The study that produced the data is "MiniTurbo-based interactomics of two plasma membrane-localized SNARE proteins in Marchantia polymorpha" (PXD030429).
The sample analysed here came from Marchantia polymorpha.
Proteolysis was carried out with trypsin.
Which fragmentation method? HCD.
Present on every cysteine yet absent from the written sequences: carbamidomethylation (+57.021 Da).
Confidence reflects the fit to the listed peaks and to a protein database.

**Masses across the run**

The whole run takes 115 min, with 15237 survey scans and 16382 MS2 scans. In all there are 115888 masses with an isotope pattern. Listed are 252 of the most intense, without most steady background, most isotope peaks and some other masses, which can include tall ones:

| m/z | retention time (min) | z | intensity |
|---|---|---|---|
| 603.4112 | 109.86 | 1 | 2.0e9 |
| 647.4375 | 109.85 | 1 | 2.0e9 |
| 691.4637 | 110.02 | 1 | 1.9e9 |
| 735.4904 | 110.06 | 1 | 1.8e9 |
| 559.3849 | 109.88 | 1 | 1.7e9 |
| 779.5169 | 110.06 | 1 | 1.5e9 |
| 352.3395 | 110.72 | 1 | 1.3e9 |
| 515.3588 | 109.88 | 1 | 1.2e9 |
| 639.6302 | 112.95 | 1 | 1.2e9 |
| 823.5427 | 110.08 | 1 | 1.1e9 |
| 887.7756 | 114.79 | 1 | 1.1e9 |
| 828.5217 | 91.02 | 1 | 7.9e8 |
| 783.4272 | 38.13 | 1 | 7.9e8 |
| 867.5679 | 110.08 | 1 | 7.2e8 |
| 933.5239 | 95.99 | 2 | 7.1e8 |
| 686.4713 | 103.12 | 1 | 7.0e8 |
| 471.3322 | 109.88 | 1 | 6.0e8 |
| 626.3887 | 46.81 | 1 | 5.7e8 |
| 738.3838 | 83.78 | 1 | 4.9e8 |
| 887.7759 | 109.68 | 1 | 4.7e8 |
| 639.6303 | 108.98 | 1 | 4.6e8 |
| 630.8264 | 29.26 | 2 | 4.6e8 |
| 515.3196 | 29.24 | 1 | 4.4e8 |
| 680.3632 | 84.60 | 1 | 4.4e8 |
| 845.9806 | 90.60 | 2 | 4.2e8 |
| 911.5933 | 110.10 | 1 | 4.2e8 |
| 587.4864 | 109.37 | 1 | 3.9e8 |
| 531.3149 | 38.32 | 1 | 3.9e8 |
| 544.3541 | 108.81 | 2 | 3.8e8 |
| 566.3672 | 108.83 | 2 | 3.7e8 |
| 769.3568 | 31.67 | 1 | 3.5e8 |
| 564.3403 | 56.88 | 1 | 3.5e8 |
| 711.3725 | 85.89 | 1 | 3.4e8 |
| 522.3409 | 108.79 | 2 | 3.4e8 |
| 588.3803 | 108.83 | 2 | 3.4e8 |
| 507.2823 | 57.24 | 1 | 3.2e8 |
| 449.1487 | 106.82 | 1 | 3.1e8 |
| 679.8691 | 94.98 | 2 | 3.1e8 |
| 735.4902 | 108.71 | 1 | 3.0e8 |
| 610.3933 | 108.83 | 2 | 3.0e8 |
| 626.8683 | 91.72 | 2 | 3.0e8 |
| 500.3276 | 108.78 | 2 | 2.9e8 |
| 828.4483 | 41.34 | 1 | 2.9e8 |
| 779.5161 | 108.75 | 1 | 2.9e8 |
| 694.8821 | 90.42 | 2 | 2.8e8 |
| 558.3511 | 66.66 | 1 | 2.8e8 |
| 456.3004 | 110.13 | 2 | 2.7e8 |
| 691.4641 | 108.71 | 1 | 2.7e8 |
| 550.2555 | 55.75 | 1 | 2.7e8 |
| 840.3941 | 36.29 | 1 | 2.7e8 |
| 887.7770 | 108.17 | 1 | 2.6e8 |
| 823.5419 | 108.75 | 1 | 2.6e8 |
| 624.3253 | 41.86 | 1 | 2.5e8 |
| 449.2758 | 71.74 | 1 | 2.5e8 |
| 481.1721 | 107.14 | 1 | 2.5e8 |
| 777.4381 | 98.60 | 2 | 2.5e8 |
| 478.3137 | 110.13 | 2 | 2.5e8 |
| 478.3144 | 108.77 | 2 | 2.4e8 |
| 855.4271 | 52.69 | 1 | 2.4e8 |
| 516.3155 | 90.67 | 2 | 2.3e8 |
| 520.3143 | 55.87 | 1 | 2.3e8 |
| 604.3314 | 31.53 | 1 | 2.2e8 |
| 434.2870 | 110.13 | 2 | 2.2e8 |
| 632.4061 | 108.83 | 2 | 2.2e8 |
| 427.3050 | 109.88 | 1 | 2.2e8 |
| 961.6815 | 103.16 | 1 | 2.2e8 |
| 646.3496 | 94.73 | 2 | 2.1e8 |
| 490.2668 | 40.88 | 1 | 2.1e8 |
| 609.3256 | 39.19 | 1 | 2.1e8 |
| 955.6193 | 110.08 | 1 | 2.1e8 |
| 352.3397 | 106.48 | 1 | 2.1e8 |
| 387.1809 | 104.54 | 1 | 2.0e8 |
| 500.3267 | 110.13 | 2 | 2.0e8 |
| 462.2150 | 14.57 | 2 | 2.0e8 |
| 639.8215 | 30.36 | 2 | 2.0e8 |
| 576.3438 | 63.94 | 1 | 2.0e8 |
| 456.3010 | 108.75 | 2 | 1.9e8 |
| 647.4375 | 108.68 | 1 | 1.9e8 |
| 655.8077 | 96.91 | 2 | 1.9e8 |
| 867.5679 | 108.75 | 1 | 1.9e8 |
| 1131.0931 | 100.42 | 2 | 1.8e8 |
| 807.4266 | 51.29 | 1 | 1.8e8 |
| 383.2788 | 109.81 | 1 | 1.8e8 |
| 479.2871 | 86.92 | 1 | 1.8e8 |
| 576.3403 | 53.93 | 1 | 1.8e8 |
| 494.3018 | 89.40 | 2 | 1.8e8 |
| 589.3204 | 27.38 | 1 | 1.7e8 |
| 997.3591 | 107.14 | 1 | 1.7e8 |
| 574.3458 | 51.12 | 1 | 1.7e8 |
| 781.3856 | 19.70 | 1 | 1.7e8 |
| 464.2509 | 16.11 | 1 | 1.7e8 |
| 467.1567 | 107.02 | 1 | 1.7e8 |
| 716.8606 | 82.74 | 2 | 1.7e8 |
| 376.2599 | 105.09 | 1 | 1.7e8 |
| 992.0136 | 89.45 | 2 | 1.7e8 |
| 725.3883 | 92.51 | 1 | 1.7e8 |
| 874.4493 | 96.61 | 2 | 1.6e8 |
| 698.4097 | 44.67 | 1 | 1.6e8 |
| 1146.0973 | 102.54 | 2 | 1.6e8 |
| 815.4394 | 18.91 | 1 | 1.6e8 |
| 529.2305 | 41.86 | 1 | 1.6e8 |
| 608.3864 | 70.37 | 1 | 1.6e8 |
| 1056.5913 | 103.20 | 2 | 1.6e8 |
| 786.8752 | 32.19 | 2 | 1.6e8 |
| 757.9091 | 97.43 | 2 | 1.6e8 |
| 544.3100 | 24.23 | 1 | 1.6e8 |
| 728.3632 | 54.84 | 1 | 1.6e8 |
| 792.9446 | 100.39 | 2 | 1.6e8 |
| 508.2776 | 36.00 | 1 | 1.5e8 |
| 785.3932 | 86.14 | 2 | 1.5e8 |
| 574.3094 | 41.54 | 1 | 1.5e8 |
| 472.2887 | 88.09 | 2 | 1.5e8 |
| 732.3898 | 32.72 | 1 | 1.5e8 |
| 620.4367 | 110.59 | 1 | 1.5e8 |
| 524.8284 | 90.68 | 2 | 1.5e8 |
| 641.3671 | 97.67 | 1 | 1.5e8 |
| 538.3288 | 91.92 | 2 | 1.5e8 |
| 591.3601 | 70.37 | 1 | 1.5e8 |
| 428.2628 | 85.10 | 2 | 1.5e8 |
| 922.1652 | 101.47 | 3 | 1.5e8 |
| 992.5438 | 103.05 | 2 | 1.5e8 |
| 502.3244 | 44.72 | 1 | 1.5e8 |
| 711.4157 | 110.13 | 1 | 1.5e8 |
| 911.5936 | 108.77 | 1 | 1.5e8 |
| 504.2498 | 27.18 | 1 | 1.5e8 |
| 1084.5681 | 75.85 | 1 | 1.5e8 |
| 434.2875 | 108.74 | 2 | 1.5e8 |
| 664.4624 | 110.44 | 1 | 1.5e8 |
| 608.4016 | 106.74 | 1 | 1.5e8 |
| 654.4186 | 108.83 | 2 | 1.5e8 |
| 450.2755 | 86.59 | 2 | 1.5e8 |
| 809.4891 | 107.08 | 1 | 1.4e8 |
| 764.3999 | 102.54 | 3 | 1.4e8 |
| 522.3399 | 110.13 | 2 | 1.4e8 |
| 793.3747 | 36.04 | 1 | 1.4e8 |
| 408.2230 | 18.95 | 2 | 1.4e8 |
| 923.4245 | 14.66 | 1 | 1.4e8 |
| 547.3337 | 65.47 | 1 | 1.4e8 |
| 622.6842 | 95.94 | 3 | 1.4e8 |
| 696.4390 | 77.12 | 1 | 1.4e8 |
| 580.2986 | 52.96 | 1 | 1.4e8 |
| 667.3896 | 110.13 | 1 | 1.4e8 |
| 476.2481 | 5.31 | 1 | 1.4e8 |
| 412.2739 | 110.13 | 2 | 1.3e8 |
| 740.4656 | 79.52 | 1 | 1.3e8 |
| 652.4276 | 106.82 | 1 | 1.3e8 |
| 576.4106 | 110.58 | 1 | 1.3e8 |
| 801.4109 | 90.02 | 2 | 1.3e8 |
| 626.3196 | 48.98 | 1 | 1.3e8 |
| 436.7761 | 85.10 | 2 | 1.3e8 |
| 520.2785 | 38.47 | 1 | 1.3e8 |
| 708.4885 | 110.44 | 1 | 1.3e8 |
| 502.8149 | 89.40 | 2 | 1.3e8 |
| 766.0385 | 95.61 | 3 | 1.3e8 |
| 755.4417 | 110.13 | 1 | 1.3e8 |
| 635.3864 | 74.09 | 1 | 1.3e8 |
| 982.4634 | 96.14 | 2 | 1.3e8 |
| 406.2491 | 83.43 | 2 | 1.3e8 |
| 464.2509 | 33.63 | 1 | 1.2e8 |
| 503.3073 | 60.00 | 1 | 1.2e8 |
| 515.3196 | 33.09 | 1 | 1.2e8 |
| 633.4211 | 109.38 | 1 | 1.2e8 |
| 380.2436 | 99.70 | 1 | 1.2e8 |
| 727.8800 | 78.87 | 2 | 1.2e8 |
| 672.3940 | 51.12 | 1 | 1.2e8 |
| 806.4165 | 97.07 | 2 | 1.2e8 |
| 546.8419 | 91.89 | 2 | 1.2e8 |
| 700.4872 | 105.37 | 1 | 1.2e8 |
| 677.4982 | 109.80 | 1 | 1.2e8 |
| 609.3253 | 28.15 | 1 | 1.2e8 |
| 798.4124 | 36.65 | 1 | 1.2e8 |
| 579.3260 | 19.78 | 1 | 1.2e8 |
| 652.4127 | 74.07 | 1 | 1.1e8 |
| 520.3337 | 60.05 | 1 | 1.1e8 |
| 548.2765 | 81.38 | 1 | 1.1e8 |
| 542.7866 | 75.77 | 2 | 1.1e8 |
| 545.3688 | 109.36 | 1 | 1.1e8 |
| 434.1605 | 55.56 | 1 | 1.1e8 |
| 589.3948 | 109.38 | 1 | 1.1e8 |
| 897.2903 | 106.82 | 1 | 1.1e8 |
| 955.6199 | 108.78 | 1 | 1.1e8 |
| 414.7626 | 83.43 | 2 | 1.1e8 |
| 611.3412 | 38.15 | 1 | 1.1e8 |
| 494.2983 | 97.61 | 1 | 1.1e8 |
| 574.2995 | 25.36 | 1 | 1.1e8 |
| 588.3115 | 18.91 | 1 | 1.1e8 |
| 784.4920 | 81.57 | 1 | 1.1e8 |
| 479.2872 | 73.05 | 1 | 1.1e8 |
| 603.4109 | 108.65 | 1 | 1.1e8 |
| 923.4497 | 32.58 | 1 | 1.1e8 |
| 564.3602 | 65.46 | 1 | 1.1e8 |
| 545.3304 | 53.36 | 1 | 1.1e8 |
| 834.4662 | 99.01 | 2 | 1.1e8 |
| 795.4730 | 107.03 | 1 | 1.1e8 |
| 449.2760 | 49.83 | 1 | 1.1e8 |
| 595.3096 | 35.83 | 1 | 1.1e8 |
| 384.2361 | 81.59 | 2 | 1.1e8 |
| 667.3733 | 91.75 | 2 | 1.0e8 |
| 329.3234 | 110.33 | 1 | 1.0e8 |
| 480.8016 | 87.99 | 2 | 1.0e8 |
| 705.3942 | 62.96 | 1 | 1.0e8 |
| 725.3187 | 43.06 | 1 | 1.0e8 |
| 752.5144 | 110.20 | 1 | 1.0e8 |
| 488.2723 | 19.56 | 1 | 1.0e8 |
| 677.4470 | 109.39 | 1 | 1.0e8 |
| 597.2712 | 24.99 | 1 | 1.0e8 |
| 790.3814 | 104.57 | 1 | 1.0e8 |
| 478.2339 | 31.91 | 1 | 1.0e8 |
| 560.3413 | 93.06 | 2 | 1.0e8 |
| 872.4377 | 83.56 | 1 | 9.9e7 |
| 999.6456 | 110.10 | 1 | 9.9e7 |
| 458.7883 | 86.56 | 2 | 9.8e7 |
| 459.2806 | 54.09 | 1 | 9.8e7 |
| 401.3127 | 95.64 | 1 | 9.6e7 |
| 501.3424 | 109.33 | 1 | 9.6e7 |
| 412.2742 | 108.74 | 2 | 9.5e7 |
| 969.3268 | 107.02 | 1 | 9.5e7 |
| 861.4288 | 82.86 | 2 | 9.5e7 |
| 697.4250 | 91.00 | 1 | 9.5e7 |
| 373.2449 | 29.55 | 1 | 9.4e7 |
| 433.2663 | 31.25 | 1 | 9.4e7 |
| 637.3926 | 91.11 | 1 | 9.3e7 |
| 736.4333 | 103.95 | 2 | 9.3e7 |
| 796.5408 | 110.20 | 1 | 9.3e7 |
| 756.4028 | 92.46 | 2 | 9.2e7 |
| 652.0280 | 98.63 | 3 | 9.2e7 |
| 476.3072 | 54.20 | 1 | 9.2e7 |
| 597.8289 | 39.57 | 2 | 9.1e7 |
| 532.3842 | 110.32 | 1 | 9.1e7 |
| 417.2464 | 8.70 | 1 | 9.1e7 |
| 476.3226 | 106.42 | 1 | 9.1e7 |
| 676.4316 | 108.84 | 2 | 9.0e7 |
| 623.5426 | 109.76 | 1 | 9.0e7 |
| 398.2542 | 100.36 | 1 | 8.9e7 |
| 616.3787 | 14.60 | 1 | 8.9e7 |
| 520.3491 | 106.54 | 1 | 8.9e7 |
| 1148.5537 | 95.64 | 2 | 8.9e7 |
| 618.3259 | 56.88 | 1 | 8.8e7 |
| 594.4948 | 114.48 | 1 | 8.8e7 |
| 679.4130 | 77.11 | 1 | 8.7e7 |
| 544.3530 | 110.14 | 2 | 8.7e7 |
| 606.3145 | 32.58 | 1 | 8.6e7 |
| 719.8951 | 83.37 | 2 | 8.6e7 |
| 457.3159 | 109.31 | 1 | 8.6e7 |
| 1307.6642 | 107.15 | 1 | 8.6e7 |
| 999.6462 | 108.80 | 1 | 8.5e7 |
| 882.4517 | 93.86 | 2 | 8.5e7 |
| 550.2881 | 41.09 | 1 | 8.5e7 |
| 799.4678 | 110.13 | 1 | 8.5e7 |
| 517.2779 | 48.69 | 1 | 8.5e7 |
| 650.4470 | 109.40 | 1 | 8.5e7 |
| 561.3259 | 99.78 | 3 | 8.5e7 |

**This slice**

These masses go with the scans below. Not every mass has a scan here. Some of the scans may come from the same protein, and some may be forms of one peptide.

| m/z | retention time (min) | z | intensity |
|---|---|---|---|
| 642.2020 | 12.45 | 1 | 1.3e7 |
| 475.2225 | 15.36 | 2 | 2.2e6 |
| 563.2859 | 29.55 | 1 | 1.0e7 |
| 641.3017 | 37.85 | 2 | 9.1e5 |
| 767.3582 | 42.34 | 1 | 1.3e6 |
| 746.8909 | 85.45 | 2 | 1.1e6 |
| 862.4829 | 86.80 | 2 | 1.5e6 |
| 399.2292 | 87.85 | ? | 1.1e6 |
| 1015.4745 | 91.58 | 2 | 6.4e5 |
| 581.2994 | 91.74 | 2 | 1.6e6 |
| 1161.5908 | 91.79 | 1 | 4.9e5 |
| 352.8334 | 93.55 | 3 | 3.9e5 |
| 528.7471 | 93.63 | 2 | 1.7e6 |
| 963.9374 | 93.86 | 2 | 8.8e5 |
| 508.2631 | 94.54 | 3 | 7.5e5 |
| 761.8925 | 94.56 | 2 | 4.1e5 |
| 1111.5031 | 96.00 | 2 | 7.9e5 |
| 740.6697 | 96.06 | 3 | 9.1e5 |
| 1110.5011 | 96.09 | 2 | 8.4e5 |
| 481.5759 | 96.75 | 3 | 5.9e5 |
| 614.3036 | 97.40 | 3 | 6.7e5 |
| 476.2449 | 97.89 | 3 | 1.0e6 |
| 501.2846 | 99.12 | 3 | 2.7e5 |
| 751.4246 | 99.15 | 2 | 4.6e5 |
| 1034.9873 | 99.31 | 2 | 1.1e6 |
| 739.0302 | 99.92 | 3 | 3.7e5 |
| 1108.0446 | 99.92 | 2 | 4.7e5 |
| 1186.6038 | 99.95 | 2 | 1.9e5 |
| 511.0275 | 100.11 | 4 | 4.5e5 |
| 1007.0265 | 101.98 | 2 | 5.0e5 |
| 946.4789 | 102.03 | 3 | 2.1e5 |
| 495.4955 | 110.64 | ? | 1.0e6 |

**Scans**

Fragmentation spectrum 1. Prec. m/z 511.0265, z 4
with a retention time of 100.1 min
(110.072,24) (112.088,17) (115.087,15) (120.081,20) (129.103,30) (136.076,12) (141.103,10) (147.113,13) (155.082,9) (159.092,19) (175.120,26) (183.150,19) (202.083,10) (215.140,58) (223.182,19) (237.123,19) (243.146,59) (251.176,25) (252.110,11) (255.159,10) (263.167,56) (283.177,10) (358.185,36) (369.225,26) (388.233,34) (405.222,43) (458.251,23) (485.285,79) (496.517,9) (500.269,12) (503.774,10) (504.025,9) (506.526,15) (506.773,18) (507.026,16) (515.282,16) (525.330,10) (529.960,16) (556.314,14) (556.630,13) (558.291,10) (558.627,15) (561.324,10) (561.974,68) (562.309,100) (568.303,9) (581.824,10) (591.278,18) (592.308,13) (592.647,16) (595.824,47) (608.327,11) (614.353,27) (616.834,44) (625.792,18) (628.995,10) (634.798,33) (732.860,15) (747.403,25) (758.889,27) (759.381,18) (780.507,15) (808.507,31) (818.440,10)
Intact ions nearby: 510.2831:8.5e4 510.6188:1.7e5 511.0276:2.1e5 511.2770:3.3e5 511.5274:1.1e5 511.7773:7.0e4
Possible peptides:
1) SNRPPTRPIGGGPGGDRPPR (confidence 90%)
Source protein: Plectin/eS10 N-terminal domain-containing protein (AXG93_773s1910, A0A176WA08)
Annotation: 112.088 Imm-R-NH3, 175.120 y1, 202.083 b2, 263.167 y4++, 358.185 b3, 369.225 y3, 405.222 b7++, 506.526 p-H2O++++, 506.773 p-NH3++++, 507.026 p-NH3++++ isotope, 525.330 y4, 558.291 b17+++, 558.627 b17+++ isotope, 561.974 y17+++, 562.309 y17+++ isotope, 568.303 y12++, 595.824 b12++, 616.834 y13++, 758.889 b16++

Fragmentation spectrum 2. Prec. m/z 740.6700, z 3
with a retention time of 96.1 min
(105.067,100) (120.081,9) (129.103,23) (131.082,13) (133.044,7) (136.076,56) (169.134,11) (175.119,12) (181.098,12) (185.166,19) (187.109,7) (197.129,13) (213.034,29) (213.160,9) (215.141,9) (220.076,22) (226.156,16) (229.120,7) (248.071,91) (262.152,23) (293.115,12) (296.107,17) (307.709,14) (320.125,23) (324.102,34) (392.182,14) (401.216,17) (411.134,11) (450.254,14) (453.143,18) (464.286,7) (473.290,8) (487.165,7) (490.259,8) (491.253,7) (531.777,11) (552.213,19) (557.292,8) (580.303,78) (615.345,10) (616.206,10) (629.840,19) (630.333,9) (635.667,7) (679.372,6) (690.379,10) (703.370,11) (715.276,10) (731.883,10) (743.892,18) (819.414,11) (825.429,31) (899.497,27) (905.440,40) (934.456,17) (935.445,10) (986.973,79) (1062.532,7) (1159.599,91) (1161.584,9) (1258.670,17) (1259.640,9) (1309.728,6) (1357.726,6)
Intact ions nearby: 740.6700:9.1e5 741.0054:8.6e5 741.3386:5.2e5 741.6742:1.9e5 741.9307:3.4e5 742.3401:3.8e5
Possible peptides:
1) SCYCYEVVPKDESIVESR (confidence 99%)
Source protein: Uncharacterized protein (AXG93_3253s1090, A0A176WQE4)
Annotation: 133.044 Imm-C(cam), 136.076 Imm-Y, 169.134 VP-CO internal, 175.119 y1, 185.166 IV-CO internal, 197.129 VP internal, 213.160 IV internal, 220.076 a2, 226.156 PK internal, 229.120 EV internal, 248.071 b2, 262.152 y2, 293.115 YE internal, 296.107 CY-CO internal, 324.102 CY internal, 392.182 YEV internal, 411.134 b3, 453.143 CYE internal, 487.165 YCY internal, 490.259 y4, 491.253 YEVV internal, 531.777 y9++, 552.213 CYEV internal, 580.303 y10++, 616.206 YCYE internal, 629.840 y11++, 679.372 y12++, 690.379 y6, 743.892 y13++, 819.414 y7, 825.429 y14++, 905.440 y15++, 934.456 y8, 986.973 y16++, 1159.599 y10, 1258.670 y11, 1357.726 y12

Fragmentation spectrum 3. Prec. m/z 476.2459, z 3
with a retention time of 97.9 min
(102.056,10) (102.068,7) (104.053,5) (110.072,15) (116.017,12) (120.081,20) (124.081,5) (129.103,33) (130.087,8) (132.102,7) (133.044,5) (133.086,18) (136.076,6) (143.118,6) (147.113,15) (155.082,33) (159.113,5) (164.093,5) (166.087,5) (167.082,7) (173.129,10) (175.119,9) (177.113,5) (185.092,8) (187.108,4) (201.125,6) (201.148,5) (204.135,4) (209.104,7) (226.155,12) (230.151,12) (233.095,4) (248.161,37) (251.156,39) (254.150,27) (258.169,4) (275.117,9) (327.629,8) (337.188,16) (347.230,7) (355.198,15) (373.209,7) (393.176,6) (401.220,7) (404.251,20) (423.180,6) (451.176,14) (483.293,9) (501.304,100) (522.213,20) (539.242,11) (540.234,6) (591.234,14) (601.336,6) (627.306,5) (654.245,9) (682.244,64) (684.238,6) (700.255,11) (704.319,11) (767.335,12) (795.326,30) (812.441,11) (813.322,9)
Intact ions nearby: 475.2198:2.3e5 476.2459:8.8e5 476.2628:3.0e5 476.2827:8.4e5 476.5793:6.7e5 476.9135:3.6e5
Possible peptides:
1) EMAHACLLPGVTK (confidence 99%)
Source protein: Small ribosomal subunit protein uS14c (rps14, P06370)
Annotation: 102.056 a1, 104.053 Imm-M, 110.072 Imm-H, 129.103 y1-H2O, 130.087 y1-NH3, 133.044 Imm-C(cam), 147.113 y1, 155.082 PG internal, 173.129 VT-CO internal, 201.125 VT internal, 209.104 AH internal, 230.151 y2-H2O, 233.095 a2, 248.161 y2, 251.156 y5++, 254.150 PGV internal, 347.230 y3, 355.198 PGVT internal, 404.251 y4, 451.176 b4-H2O, 483.293 y5-H2O, 501.304 y5, 522.213 b5-H2O, 682.244 b6-H2O, 700.255 b6, 795.326 b7-H2O

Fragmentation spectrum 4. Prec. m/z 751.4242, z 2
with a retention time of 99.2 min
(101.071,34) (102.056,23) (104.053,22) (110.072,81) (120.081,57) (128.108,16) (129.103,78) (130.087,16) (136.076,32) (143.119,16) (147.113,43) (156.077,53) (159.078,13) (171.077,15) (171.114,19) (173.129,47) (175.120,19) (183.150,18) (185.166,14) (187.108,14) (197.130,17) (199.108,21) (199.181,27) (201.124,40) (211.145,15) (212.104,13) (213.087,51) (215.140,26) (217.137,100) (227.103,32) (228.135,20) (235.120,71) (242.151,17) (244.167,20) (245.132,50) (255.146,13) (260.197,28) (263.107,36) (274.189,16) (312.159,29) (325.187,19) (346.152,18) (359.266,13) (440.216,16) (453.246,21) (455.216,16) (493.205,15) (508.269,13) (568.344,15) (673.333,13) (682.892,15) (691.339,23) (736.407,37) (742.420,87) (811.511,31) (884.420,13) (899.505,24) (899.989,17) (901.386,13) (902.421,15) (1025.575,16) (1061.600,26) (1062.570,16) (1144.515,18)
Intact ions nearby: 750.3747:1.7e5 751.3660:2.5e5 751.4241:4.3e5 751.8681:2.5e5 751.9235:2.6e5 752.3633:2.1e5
Possible peptides:
1) HPEIDVPNLQVIK (confidence 99%)
Source protein: Plectin/eS10 N-terminal domain-containing protein (AXG93_773s1910, A0A176WA08)
Annotation: 101.071 Imm-Q, 102.056 Imm-E, 110.072 Imm-H, 129.103 y1-H2O, 130.087 y1-NH3, 147.113 y1, 235.120 b2, 260.197 y2, 312.159 DVP internal, 325.187 PNL internal, 346.152 b3-H2O, 359.266 y3, 453.246 PNLQ internal, 455.216 PEID internal, 508.269 b9++, 673.333 b6-H2O, 682.892 y12++, 691.339 b6, 742.420 p-H2O++, 811.511 y7, 884.420 b8-H2O, 902.421 b8

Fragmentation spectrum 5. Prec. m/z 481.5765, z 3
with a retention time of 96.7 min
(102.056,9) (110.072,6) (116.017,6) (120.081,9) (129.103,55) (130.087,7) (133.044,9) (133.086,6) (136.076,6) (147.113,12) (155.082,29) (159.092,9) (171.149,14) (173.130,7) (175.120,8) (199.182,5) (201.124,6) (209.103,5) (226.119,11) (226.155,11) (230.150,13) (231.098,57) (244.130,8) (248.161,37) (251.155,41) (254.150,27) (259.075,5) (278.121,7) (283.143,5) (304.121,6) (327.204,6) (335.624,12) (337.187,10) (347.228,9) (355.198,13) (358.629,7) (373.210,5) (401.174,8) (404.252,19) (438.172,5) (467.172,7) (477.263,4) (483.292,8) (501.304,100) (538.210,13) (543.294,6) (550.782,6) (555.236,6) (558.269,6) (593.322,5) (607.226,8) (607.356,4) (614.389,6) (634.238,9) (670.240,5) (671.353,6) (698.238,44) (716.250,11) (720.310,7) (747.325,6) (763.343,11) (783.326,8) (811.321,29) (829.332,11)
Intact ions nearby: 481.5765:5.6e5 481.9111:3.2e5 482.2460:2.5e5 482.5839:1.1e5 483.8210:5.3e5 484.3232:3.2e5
Relative to scan 3, the neutral mass is about 15.99 Da heavier. Recurring here: that scan's y1, y2, y3, y4, y5 and y5++. Shifted by that mass: that scan's b6 to 716.250.
Possible peptides:
1) EM(ox)AHACLLPGVTK (confidence 99%)
Source protein: Small ribosomal subunit protein uS14c (rps14, P06370)
Annotation: 102.056 a1, 110.072 Imm-H, 129.103 y1-H2O, 130.087 y1-NH3, 133.044 Imm-C(cam), 147.113 y1, 155.082 PG internal, 173.130 VT-CO internal, 201.124 VT internal, 209.103 AH internal, 230.150 y2-H2O, 248.161 y2, 251.155 y5++, 254.150 PGV internal, 259.075 b2-H2O, 347.228 y3, 355.198 PGVT internal, 358.629 b6++, 404.252 y4, 467.172 b4-H2O, 483.292 y5-H2O, 501.304 y5, 538.210 b5-H2O, 614.389 y6, 698.238 b6-H2O, 716.250 b6, 811.321 b7-H2O, 829.332 b7

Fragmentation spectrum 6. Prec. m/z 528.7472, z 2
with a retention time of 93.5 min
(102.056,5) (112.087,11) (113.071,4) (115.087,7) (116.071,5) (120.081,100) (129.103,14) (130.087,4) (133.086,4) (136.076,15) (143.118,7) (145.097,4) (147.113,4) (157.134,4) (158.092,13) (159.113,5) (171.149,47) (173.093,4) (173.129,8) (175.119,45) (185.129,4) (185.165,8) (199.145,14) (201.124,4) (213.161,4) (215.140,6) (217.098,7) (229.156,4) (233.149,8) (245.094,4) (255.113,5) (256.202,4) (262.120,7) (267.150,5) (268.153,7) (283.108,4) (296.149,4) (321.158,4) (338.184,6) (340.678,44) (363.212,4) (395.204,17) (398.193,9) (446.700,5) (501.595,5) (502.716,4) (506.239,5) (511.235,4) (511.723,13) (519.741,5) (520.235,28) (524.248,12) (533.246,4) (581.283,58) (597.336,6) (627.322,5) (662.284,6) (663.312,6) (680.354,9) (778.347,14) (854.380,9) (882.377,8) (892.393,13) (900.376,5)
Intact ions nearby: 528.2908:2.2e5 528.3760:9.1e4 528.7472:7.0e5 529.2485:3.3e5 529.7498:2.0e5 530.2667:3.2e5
Possible peptides:
1) FNDREGYR (confidence 99%)
Source protein: Plectin/eS10 N-terminal domain-containing protein (AXG93_773s1910, A0A176WA08)
Annotation: 102.056 Imm-E, 112.087 Imm-R-NH3, 120.081 Imm-F, 136.076 Imm-Y, 158.092 y1-NH3, 175.119 y1, 245.094 b2-NH3, 262.120 b2, 321.158 y2-NH3, 338.184 y2, 340.678 y5++, 395.204 y3, 398.193 y6++, 446.700 y7-NH3++, 506.239 y4-H2O, 519.741 p-H2O++, 520.235 p-NH3++, 524.248 y4, 533.246 b4, 662.284 b5, 680.354 y5, 778.347 y6-NH3, 854.380 a7, 882.377 b7, 892.393 y7-NH3

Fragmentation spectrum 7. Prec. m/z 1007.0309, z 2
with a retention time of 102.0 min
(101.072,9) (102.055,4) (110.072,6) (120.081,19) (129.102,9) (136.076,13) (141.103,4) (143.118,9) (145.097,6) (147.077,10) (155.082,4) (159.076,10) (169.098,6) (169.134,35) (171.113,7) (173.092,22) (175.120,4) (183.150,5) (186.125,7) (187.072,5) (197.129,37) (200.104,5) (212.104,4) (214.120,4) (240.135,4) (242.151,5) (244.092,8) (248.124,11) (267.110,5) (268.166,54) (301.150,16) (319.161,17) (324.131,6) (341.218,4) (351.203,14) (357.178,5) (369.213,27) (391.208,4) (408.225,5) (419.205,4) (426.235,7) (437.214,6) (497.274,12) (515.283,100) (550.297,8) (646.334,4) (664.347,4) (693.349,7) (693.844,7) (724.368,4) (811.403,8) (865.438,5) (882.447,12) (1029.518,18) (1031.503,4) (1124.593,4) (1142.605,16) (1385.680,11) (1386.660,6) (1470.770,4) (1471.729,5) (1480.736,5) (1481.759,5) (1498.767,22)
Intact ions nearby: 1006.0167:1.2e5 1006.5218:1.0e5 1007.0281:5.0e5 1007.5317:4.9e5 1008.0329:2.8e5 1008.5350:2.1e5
Possible peptides:
1) EHGLLGGFAFIGEGIPVATGA (confidence 99%)
Source protein: Pyruvate dehydrogenase E1 component subunit alpha (AXG93_1052s1020, A0A176VU04)
Annotation: 102.055 a1, 110.072 Imm-H, 120.081 Imm-F, 143.118 GL-CO internal, 145.097 AT-CO internal, 147.077 y2, 155.082 AT-H2O internal, 159.076 TG internal, 169.134 PV-CO internal, 171.113 GL internal, 173.092 AT internal, 187.072 GE internal, 197.129 PV internal, 244.092 GEG internal, 248.124 y3, 267.110 b2, 268.166 GIP internal, 301.150 y4-H2O, 319.161 y4, 324.131 b3, 341.218 GLLG internal, 357.178 IGEG internal, 369.213 PVAT internal, 419.205 b4-H2O, 426.235 PVATG internal, 437.214 b4, 497.274 y6-H2O, 515.283 y6, 550.297 b5, 646.334 b7-H2O, 664.347 b7, 693.349 b14++, 693.844 b14++ isotope, 811.403 b8, 882.447 b9, 1029.518 b10, 1124.593 b11-H2O, 1142.605 b11, 1385.680 b14, 1470.770 a15, 1498.767 b15

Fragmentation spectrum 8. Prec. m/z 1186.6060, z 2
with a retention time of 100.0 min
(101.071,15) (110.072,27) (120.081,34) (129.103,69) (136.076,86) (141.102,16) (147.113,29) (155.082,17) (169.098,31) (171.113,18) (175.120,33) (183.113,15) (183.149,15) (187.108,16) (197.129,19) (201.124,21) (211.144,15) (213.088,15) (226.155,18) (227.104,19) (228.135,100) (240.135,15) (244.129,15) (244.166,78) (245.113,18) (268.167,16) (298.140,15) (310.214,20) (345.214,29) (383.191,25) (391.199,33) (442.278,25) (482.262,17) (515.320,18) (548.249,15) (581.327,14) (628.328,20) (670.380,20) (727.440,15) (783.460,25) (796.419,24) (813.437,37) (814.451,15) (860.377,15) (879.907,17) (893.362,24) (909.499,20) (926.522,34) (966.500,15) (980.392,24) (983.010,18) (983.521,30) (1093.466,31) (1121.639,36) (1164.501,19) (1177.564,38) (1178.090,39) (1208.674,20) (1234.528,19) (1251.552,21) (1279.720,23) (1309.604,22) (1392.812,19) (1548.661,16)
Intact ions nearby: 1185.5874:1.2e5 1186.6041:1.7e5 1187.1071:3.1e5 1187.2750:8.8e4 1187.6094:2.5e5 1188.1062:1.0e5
Possible peptides:
1) FMNDTFHSIASPEAPLVVATPK (confidence 99%)
Source protein: Uncharacterized protein (AXG93_3253s1090, A0A176WQE4)
Annotation: 110.072 Imm-H, 120.081 Imm-F, 129.103 y1-H2O, 147.113 y1, 226.155 y2-H2O, 244.166 y2, 298.140 PEA internal, 310.214 PLV internal, 345.214 y3, 515.320 y5, 879.907 b16++, 893.362 b7, 980.392 b8, 1093.466 b9, 1121.639 y11, 1164.501 b10, 1178.090 p-NH3++, 1208.674 y12, 1234.528 b11-NH3, 1251.552 b11, 1279.720 y13, 1392.812 y14, 1548.661 b14

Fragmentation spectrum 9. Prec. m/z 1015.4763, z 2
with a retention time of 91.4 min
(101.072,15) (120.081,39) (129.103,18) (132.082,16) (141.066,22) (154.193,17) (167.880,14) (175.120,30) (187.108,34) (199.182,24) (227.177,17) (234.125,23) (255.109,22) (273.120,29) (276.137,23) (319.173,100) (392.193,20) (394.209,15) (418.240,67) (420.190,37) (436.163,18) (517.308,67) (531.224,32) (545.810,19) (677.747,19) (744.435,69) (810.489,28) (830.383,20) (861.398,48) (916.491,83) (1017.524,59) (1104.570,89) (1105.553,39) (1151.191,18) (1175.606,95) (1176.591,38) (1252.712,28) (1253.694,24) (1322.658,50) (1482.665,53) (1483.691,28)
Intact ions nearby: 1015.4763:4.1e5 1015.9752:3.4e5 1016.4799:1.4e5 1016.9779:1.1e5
Possible peptides:
1) GTNFQCFASTGDGAVVVGSR (confidence 99%)
Source protein: Uncharacterized protein (AXG93_3253s1090, A0A176WQE4)
Annotation: 101.072 Imm-Q, 120.081 Imm-F, 141.066 b2-H2O, 175.120 y1, 255.109 b3-H2O, 273.120 b3, 276.137 FQ internal, 319.173 y3, 392.193 a4, 418.240 y4, 420.190 b4, 436.163 FQC internal, 517.308 y5, 531.224 b5-NH3, 744.435 y8, 916.491 y10, 1017.524 y11, 1104.570 y12, 1175.606 y13, 1322.658 y14

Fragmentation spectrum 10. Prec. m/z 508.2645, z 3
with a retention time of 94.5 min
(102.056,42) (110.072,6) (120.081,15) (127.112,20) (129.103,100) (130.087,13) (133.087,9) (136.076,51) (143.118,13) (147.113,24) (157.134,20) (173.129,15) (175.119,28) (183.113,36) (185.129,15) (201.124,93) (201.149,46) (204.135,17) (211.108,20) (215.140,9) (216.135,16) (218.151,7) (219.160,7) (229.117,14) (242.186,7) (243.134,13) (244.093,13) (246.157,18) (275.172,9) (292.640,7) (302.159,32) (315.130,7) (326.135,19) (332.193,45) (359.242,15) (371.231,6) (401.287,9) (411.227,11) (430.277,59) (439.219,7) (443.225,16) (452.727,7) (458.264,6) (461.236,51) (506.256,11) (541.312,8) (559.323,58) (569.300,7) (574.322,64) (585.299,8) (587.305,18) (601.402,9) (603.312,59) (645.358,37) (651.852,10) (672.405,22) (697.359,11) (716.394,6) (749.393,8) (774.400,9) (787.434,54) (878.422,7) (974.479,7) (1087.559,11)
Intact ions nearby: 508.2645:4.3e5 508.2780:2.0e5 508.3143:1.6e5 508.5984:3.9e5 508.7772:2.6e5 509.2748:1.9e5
Possible peptides:
1) LKETYNEALEGGAK (confidence 99%)
Source protein: Uncharacterized protein (AXG93_3253s1090, A0A176WQE4)
Annotation: 102.056 Imm-E, 129.103 y1-H2O, 130.087 y1-NH3, 136.076 Imm-Y, 147.113 y1, 201.124 y2-NH3, 218.151 y2, 242.186 b2, 244.093 EGG internal, 275.172 y3, 315.130 NEA internal, 332.193 y4, 371.231 b3, 443.225 y5-H2O, 461.236 y5, 574.322 y6, 645.358 y7, 774.400 y8, 878.422 b7

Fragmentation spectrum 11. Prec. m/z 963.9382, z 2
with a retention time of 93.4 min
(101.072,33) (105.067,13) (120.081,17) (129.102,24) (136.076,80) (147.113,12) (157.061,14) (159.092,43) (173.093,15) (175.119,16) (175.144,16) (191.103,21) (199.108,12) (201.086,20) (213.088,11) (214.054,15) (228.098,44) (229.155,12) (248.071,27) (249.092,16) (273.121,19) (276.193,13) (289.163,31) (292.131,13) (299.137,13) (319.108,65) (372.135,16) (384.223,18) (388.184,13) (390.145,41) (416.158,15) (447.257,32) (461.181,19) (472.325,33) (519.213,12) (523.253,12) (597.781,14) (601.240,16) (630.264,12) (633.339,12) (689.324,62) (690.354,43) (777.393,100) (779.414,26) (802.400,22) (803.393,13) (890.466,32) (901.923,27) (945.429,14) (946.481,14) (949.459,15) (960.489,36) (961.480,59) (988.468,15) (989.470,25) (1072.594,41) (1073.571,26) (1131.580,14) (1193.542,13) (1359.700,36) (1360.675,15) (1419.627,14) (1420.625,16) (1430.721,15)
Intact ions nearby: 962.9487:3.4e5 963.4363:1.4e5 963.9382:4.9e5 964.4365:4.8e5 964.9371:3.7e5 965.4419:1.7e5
Possible peptides:
1) GSQLDM(ox)NNTFLGLDDNR at M+1 (confidence 80%)
Source protein: Uncharacterized protein (AXG93_3253s1090, A0A176WQE4), if the peptide is right
Annotation: 101.072 Imm-Q, 120.081 Imm-F, 175.119 y1, 273.121 b3, 289.163 y2, 519.213 y4, 630.264 b6-H2O, 689.324 y6, 802.400 y7, 949.459 y8

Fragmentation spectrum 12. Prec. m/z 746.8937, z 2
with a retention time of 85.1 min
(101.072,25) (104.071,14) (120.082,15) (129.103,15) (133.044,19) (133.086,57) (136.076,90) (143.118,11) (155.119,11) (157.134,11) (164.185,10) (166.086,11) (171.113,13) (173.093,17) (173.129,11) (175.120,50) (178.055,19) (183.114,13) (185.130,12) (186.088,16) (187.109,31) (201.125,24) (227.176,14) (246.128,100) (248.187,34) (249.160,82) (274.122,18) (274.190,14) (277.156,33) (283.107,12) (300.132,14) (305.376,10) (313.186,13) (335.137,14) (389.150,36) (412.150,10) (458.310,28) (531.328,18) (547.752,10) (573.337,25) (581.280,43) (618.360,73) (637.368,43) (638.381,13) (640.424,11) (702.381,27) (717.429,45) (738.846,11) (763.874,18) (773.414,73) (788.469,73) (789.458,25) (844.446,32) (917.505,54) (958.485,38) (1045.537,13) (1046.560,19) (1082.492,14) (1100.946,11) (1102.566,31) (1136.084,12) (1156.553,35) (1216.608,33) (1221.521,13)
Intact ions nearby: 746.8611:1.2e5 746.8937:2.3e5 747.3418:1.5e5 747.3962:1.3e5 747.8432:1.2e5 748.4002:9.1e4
Possible peptides:
1) LYNGQEAVSSGVIR (confidence 99%)
Source protein: Pyruvate dehydrogenase E1 component subunit alpha (AXG93_1052s1020, A0A176VU04)
Annotation: 101.072 Imm-Q, 136.076 Imm-Y, 175.120 y1, 249.160 a2, 277.156 b2, 300.132 NGQ internal, 335.137 YNG internal, 531.328 y5, 618.360 y6, 717.429 y7, 788.469 y8, 917.505 y9

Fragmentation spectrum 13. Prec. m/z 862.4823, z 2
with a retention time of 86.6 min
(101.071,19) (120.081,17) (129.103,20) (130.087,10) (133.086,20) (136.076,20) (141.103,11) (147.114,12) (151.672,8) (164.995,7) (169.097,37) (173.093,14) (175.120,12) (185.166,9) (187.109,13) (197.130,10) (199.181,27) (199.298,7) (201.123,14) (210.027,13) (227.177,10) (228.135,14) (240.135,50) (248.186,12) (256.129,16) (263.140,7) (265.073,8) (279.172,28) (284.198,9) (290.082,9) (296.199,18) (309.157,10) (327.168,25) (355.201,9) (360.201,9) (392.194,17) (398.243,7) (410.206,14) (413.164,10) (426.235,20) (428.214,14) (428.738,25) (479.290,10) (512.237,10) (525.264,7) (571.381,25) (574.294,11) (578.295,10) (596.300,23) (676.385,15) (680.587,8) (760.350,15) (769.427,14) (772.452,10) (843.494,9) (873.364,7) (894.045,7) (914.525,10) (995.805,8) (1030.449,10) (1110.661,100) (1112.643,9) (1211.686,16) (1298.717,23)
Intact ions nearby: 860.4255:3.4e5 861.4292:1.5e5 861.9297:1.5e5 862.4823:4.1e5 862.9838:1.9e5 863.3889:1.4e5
Possible peptides:
1) VSPAASTPVAASNPITIK (confidence 99%)
Source protein: Uncharacterized protein (AXG93_3102s1490, A0A176WA79)
Annotation: 129.103 y1-H2O, 130.087 y1-NH3, 147.114 y1, 169.097 b2-H2O, 187.109 b2, 240.135 PAA internal, 256.129 SPA internal, 327.168 SPAA internal, 355.201 b4, 398.243 a5, 426.235 b5, 428.214 PAAST internal, 525.264 PAASTP internal, 571.381 y5, 596.300 b7-H2O, 676.385 y14-H2O++, 769.427 y16++, 772.452 y7, 843.494 y8, 914.525 y9, 1110.661 y11, 1211.686 y12, 1298.717 y13

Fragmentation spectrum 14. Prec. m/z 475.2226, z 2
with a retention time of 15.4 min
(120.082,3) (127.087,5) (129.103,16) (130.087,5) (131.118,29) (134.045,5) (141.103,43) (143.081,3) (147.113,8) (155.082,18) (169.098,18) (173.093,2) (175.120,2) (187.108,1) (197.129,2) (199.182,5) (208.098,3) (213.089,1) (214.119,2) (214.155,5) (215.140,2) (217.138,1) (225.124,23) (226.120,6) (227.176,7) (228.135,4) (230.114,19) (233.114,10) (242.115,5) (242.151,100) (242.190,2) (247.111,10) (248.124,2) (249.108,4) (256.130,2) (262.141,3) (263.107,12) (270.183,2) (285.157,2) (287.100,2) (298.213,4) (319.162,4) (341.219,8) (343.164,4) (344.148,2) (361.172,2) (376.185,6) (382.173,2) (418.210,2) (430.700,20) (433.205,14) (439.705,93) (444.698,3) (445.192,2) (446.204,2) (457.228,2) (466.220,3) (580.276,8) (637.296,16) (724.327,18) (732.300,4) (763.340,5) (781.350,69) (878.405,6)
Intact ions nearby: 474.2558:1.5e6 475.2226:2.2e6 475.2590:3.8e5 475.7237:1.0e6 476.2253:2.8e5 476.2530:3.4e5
Possible peptides:
1) APGSGFGGGDK (confidence 99%)
Source protein: Plectin/eS10 N-terminal domain-containing protein (AXG93_773s1910, A0A176WA08)
Annotation: 120.082 Imm-F, 127.087 PG-CO internal, 129.103 y1-H2O, 130.087 y1-NH3, 141.103 a2, 147.113 y1, 155.082 PG internal, 169.098 b2, 226.120 b3, 242.115 PGS internal, 262.141 y2, 287.100 GGGD internal, 319.162 y3, 376.185 y4, 382.173 y9-H2O++, 430.700 y10-H2O++, 433.205 y5, 439.705 y10++, 446.204 PGSGF internal, 466.220 p-H2O++, 580.276 y6, 637.296 y7, 724.327 y8, 763.340 y9-H2O, 781.350 y9, 878.405 y10

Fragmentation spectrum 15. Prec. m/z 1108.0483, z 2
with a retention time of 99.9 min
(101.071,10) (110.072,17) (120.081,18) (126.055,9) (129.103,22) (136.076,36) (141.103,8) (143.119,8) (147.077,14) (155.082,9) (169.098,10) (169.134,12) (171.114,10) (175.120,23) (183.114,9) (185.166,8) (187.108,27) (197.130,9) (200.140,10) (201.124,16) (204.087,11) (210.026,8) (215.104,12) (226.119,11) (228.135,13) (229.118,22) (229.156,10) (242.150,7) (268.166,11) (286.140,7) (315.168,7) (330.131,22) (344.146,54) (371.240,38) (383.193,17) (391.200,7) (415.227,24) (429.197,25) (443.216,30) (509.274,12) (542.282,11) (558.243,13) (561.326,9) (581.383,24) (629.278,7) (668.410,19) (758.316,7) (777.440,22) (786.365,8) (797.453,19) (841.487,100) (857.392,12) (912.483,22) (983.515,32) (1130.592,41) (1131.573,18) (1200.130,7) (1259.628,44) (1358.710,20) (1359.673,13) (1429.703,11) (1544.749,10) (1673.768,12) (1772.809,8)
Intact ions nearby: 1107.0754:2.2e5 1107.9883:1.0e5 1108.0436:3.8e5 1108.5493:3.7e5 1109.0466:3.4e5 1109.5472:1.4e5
Possible peptides:
1) IDDVVEDAVEFADESPLPVR (confidence 90%)
Source protein: Pyruvate dehydrogenase E1 component subunit alpha (AXG93_1052s1020, A0A176VU04)
Annotation: 120.081 Imm-F, 143.119 AV-CO internal, 169.134 PV-CO internal, 171.114 AV internal, 175.120 y1, 187.108 DV-CO internal, 197.130 PV internal, 201.124 a2, 215.104 DV internal, 229.118 b2, 286.140 DAV internal, 330.131 DDV internal, 344.146 b3, 371.240 y3, 429.197 DDVV internal, 443.216 b4, 542.282 b5, 581.383 y5, 668.410 y6, 786.365 b7, 797.453 y7, 857.392 b8, 912.483 y8, 983.515 y9, 1130.592 y10, 1259.628 y11, 1358.710 y12, 1544.749 y14

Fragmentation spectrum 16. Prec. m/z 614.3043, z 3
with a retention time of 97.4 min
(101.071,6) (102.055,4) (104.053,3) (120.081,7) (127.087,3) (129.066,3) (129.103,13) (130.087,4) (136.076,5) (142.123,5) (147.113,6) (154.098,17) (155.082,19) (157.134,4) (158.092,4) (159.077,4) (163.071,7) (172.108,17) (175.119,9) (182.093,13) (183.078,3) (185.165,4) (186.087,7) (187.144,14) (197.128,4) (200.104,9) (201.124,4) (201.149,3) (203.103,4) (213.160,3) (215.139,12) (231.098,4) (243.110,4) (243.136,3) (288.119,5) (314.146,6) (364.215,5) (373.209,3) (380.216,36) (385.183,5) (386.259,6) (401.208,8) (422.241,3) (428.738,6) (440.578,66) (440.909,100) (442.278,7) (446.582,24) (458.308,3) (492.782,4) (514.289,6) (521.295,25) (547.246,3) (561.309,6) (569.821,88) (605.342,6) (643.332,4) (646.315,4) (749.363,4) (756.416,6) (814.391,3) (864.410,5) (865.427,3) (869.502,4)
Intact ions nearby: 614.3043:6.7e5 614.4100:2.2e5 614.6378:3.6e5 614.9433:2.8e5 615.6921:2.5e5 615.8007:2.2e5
Possible peptides:
1) ITETSSLDEKWEFQK (confidence 90%)
Source protein: Small ribosomal subunit protein uS14c (rps14, P06370)
Annotation: 101.071 Imm-Q, 102.055 Imm-E, 120.081 Imm-F, 129.103 y1-H2O, 130.087 y1-NH3, 147.113 y1, 187.144 a2, 197.128 b2-H2O, 215.139 b2, 422.241 y3, 646.315 y10-H2O++, 749.363 y12++, 864.410 y14++

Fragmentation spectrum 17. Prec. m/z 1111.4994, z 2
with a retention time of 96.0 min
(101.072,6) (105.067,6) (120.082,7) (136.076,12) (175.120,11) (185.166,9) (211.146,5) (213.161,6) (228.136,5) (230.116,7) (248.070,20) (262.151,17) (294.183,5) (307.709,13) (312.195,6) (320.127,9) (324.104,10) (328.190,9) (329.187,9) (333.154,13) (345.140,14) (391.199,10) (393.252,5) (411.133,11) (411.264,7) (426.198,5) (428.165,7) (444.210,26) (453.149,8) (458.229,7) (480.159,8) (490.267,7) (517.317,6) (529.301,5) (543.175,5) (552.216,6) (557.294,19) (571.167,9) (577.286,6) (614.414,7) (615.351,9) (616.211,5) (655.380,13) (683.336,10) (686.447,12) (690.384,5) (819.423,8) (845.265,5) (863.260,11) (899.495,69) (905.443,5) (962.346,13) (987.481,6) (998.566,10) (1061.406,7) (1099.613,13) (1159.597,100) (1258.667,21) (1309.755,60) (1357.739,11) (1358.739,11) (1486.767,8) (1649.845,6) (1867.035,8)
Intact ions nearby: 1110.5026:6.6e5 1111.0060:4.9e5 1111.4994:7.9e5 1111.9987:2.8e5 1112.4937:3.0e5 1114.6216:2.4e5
Possible peptides:
1) SCYCYEVVPKDESIVESR at M+2 (confidence 90%)
Source protein: Uncharacterized protein (AXG93_3253s1090, A0A176WQE4)
Annotation: 136.076 Imm-Y, 175.120 y1, 248.070 b2, 262.151 y2, 328.190 EVV internal, 391.199 y3, 411.133 b3, 490.267 y4, 552.216 CYEV internal, 571.167 b4, 616.211 YCYE internal, 690.384 y6, 819.423 y7, 845.265 b6-H2O, 863.260 b6, 905.443 y15++, 962.346 b7, 1061.406 b8, 1159.597 y10, 1258.667 y11, 1357.739 y12, 1358.739 y12 isotope, 1486.767 y13, 1649.845 y14

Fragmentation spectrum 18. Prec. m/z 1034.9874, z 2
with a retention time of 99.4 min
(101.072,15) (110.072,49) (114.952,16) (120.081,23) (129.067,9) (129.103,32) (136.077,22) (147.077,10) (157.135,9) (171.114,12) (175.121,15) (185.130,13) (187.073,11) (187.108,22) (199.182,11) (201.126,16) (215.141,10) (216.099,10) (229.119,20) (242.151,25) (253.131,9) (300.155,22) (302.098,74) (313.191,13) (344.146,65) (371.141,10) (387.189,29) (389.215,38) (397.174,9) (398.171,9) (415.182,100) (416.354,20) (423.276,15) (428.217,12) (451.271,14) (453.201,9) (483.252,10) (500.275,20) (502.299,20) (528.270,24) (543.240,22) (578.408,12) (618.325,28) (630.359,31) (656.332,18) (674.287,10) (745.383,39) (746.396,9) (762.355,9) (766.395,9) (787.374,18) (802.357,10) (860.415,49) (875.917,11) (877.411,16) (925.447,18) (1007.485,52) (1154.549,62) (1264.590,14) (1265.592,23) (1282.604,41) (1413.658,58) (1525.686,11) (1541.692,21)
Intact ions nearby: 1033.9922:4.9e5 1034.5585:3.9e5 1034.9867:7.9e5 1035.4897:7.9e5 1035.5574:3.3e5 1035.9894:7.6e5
Possible peptides:
1) IDDALQMQFFDDQLRVD (confidence 99%)
Source protein: Uncharacterized protein (AXG93_3253s1090, A0A176WQE4)
Annotation: 101.072 Imm-Q, 120.081 Imm-F, 157.135 AL-CO internal, 185.130 AL internal, 187.073 DA internal, 201.126 a2, 229.119 b2, 242.151 LQ internal, 300.155 DAL internal, 302.098 DDA internal, 344.146 b3, 387.189 a4, 389.215 y3, 397.174 b4-H2O, 415.182 b4, 428.217 DALQ internal, 500.275 a5, 502.299 y4, 528.270 b5, 630.359 y5, 656.332 b6, 745.383 y6, 762.355 y12-H2O++, 787.374 b7, 860.415 y7, 1007.485 y8, 1154.549 y9, 1264.590 y10-H2O, 1265.592 y10-NH3, 1282.604 y10, 1413.658 y11, 1541.692 y12

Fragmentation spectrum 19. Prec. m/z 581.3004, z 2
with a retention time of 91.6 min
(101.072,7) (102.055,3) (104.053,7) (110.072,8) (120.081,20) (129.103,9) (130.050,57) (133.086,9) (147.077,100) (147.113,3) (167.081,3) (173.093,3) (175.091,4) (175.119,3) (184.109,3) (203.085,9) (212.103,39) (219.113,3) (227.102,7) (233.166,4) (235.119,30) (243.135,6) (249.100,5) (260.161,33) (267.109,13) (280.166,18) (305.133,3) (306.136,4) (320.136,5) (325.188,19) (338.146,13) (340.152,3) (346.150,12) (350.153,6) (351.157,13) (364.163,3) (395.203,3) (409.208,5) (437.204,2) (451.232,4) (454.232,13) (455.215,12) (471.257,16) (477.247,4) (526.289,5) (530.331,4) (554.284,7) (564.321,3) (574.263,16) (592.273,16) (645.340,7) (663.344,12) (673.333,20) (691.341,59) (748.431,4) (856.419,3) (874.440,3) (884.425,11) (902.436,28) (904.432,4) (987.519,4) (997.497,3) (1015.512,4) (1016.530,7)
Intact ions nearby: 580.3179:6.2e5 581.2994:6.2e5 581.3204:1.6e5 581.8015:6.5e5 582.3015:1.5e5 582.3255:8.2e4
Relative to scan 4, the neutral mass is about 340.25 Da lighter. Recurring here: that scan's b2, b6 and b8. Moved by the same mass: scan 4's y7 to 471.257 (y4 here).
Possible peptides:
1) HPEIDVPNLQ (confidence 99%)
Source protein: Plectin/eS10 N-terminal domain-containing protein (AXG93_773s1910, A0A176WA08)
Annotation: 101.072 Imm-Q, 102.055 Imm-E, 110.072 Imm-H, 130.050 y1-NH3, 147.077 y1, 184.109 PN-CO internal, 212.103 PN internal, 227.102 PE internal, 235.119 b2, 243.135 y2-NH3, 260.161 y2, 325.188 PNL internal, 346.150 b3-H2O, 364.163 b3, 454.232 y4-NH3, 455.215 PEID internal, 471.257 y4, 477.247 b4, 554.284 PEIDV internal, 574.263 b5-H2O, 592.273 b5, 663.344 a6, 673.333 b6-H2O, 691.341 b6, 874.440 a8, 884.425 b8-H2O, 902.436 b8

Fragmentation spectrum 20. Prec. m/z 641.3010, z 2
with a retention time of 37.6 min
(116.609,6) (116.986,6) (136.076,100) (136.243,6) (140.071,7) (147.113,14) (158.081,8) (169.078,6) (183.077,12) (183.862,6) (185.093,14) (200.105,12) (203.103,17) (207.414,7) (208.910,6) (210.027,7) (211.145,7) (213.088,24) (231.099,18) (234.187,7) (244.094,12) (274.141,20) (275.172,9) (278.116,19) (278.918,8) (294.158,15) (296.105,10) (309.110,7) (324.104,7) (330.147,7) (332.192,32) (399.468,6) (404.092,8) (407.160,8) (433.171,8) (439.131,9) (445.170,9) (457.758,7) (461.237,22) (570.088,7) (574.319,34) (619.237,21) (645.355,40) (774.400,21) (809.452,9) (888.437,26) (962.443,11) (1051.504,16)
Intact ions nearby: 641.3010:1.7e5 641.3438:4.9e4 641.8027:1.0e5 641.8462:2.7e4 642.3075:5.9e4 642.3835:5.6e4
Compared with scan 10, this peptide measures about 241.18 Da lighter. Shared peaks include that scan's y1, y3, y4, y5, y6, y7 and y8.
Possible peptides:
1) ETYNEALEGGAK (confidence 99%)
Source protein: Uncharacterized protein (AXG93_3253s1090, A0A176WQE4)
Annotation: 136.076 Imm-Y, 147.113 y1, 203.103 a2, 213.088 b2-H2O, 231.099 b2, 244.094 NE internal, 275.172 y3, 332.192 y4, 461.237 y5, 574.319 y6, 619.237 b5-H2O, 645.355 y7, 774.400 y8, 888.437 y9, 1051.504 y10

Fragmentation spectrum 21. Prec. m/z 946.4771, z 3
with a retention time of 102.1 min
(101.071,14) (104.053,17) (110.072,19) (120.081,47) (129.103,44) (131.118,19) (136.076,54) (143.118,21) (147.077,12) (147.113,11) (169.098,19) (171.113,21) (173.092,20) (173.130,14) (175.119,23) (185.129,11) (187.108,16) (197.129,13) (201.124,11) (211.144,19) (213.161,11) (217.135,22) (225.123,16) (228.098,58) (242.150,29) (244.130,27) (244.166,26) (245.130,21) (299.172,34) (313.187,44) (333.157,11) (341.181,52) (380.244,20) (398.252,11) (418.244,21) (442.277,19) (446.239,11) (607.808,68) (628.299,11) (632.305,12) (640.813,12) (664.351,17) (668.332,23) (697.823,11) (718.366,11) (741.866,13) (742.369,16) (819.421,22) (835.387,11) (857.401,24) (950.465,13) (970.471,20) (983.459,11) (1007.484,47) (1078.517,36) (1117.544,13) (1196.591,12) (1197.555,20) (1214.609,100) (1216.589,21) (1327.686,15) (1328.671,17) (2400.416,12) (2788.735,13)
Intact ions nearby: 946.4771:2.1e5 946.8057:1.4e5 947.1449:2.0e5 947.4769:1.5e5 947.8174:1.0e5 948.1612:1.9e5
Possible peptides:
1) LQGFPVWHNSNMVLPFLDENSPAPK (confidence 99%)
Source protein: glycerate dehydrogenase (AXG93_3384s1960, A0A176WGK2)
Annotation: 101.071 Imm-Q, 104.053 Imm-M, 110.072 Imm-H, 120.081 Imm-F, 129.103 y1-H2O, 147.113 y1, 225.123 b2-NH3, 242.150 b2, 244.166 y2, 299.172 b3, 333.157 QGF internal, 418.244 a4, 446.239 b4, 607.808 y11++, 632.305 b11-NH3++, 640.813 b11++, 664.351 y12++, 697.823 b12-NH3++, 742.369 y7, 857.401 y8, 1117.544 y10, 1196.591 y21++, 1214.609 y11, 1327.686 y12

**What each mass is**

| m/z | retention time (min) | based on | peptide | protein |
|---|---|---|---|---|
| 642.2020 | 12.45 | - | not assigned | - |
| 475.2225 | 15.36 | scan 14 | APGSGFGGGDK | Plectin/eS10 N-terminal domain-containing protein (A0A176WA08) |
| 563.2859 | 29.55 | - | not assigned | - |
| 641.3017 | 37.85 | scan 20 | ETYNEALEGGAK | Uncharacterized protein (A0A176WQE4) |
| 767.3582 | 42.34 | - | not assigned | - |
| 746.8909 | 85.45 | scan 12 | LYNGQEAVSSGVIR | Pyruvate dehydrogenase E1 component subunit alpha (A0A176VU04) |
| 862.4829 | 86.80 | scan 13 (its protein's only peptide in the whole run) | VSPAASTPVAASNPITIK | Uncharacterized protein (A0A176WA79) (rests on one peptide) |
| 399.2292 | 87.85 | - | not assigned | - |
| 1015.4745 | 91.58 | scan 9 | GTNFQCFASTGDGAVVVGSR | Uncharacterized protein (A0A176WQE4) |
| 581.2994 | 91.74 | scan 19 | HPEIDVPNLQ | Plectin/eS10 N-terminal domain-containing protein (A0A176WA08) |
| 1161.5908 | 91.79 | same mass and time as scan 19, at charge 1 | HPEIDVPNLQ | Plectin/eS10 N-terminal domain-containing protein (A0A176WA08) |
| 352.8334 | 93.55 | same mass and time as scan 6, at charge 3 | FNDREGYR | Plectin/eS10 N-terminal domain-containing protein (A0A176WA08) |
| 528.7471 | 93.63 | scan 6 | FNDREGYR | Plectin/eS10 N-terminal domain-containing protein (A0A176WA08) |
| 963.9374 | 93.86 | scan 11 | GSQLDM(ox)NNTFLGLDDNR at M+1 (uncertain) | Uncharacterized protein (A0A176WQE4), if the peptide is right |
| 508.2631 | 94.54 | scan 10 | LKETYNEALEGGAK | Uncharacterized protein (A0A176WQE4) |
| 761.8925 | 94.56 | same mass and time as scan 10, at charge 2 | LKETYNEALEGGAK | Uncharacterized protein (A0A176WQE4) |
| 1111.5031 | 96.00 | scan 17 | SCYCYEVVPKDESIVESR at M+2 | Uncharacterized protein (A0A176WQE4) |
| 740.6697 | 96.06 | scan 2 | SCYCYEVVPKDESIVESR | Uncharacterized protein (A0A176WQE4) |
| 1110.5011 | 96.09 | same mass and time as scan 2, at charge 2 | SCYCYEVVPKDESIVESR | Uncharacterized protein (A0A176WQE4) |
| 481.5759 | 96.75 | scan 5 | EM(ox)AHACLLPGVTK | rps14 |
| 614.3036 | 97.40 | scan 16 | ITETSSLDEKWEFQK | rps14 |
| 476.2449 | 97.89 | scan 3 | EMAHACLLPGVTK | rps14 |
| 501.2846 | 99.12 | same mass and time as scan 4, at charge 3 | HPEIDVPNLQVIK | Plectin/eS10 N-terminal domain-containing protein (A0A176WA08) |
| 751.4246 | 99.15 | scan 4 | HPEIDVPNLQVIK | Plectin/eS10 N-terminal domain-containing protein (A0A176WA08) |
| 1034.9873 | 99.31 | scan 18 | IDDALQMQFFDDQLRVD | Uncharacterized protein (A0A176WQE4) |
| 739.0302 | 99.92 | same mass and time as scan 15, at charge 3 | IDDVVEDAVEFADESPLPVR | Pyruvate dehydrogenase E1 component subunit alpha (A0A176VU04) |
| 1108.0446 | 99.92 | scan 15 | IDDVVEDAVEFADESPLPVR | Pyruvate dehydrogenase E1 component subunit alpha (A0A176VU04) |
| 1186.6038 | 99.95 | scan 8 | FMNDTFHSIASPEAPLVVATPK | Uncharacterized protein (A0A176WQE4) |
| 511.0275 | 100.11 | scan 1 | SNRPPTRPIGGGPGGDRPPR | Plectin/eS10 N-terminal domain-containing protein (A0A176WA08) |
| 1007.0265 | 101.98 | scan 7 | EHGLLGGFAFIGEGIPVATGA | Pyruvate dehydrogenase E1 component subunit alpha (A0A176VU04) |
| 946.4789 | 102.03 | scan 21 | LQGFPVWHNSNMVLPFLDENSPAPK | glycerate dehydrogenase (A0A176WGK2) |
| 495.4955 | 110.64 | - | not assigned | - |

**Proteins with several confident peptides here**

- Scans 1, 4, 6, 14 and 19: 5 peptides of Plectin/eS10 N-terminal domain-containing protein (AXG93_773s1910, A0A176WA08). These scans cover residues 43-55, 105-124, 136-143 and 149-159 of its 204 residues.
- Scans 2, 8, 9, 10, 17, 18 and 20: 6 peptides of Uncharacterized protein (AXG93_3253s1090, A0A176WQE4). These scans cover residues 146-162, 243-256, 415-434 and 577-616 of its 623 residues. Scan 11 may belong here too.
- Scans 3, 5 and 16: 2 peptides of Small ribosomal subunit protein uS14c (rps14, P06370). These scans cover residues 31-45 and 85-97 of its 100 residues.
- Scans 7, 12 and 15: 3 peptides of Pyruvate dehydrogenase E1 component subunit alpha (AXG93_1052s1020, A0A176VU04). These scans cover residues 122-135, 188-208 and 380-399 of its 435 residues.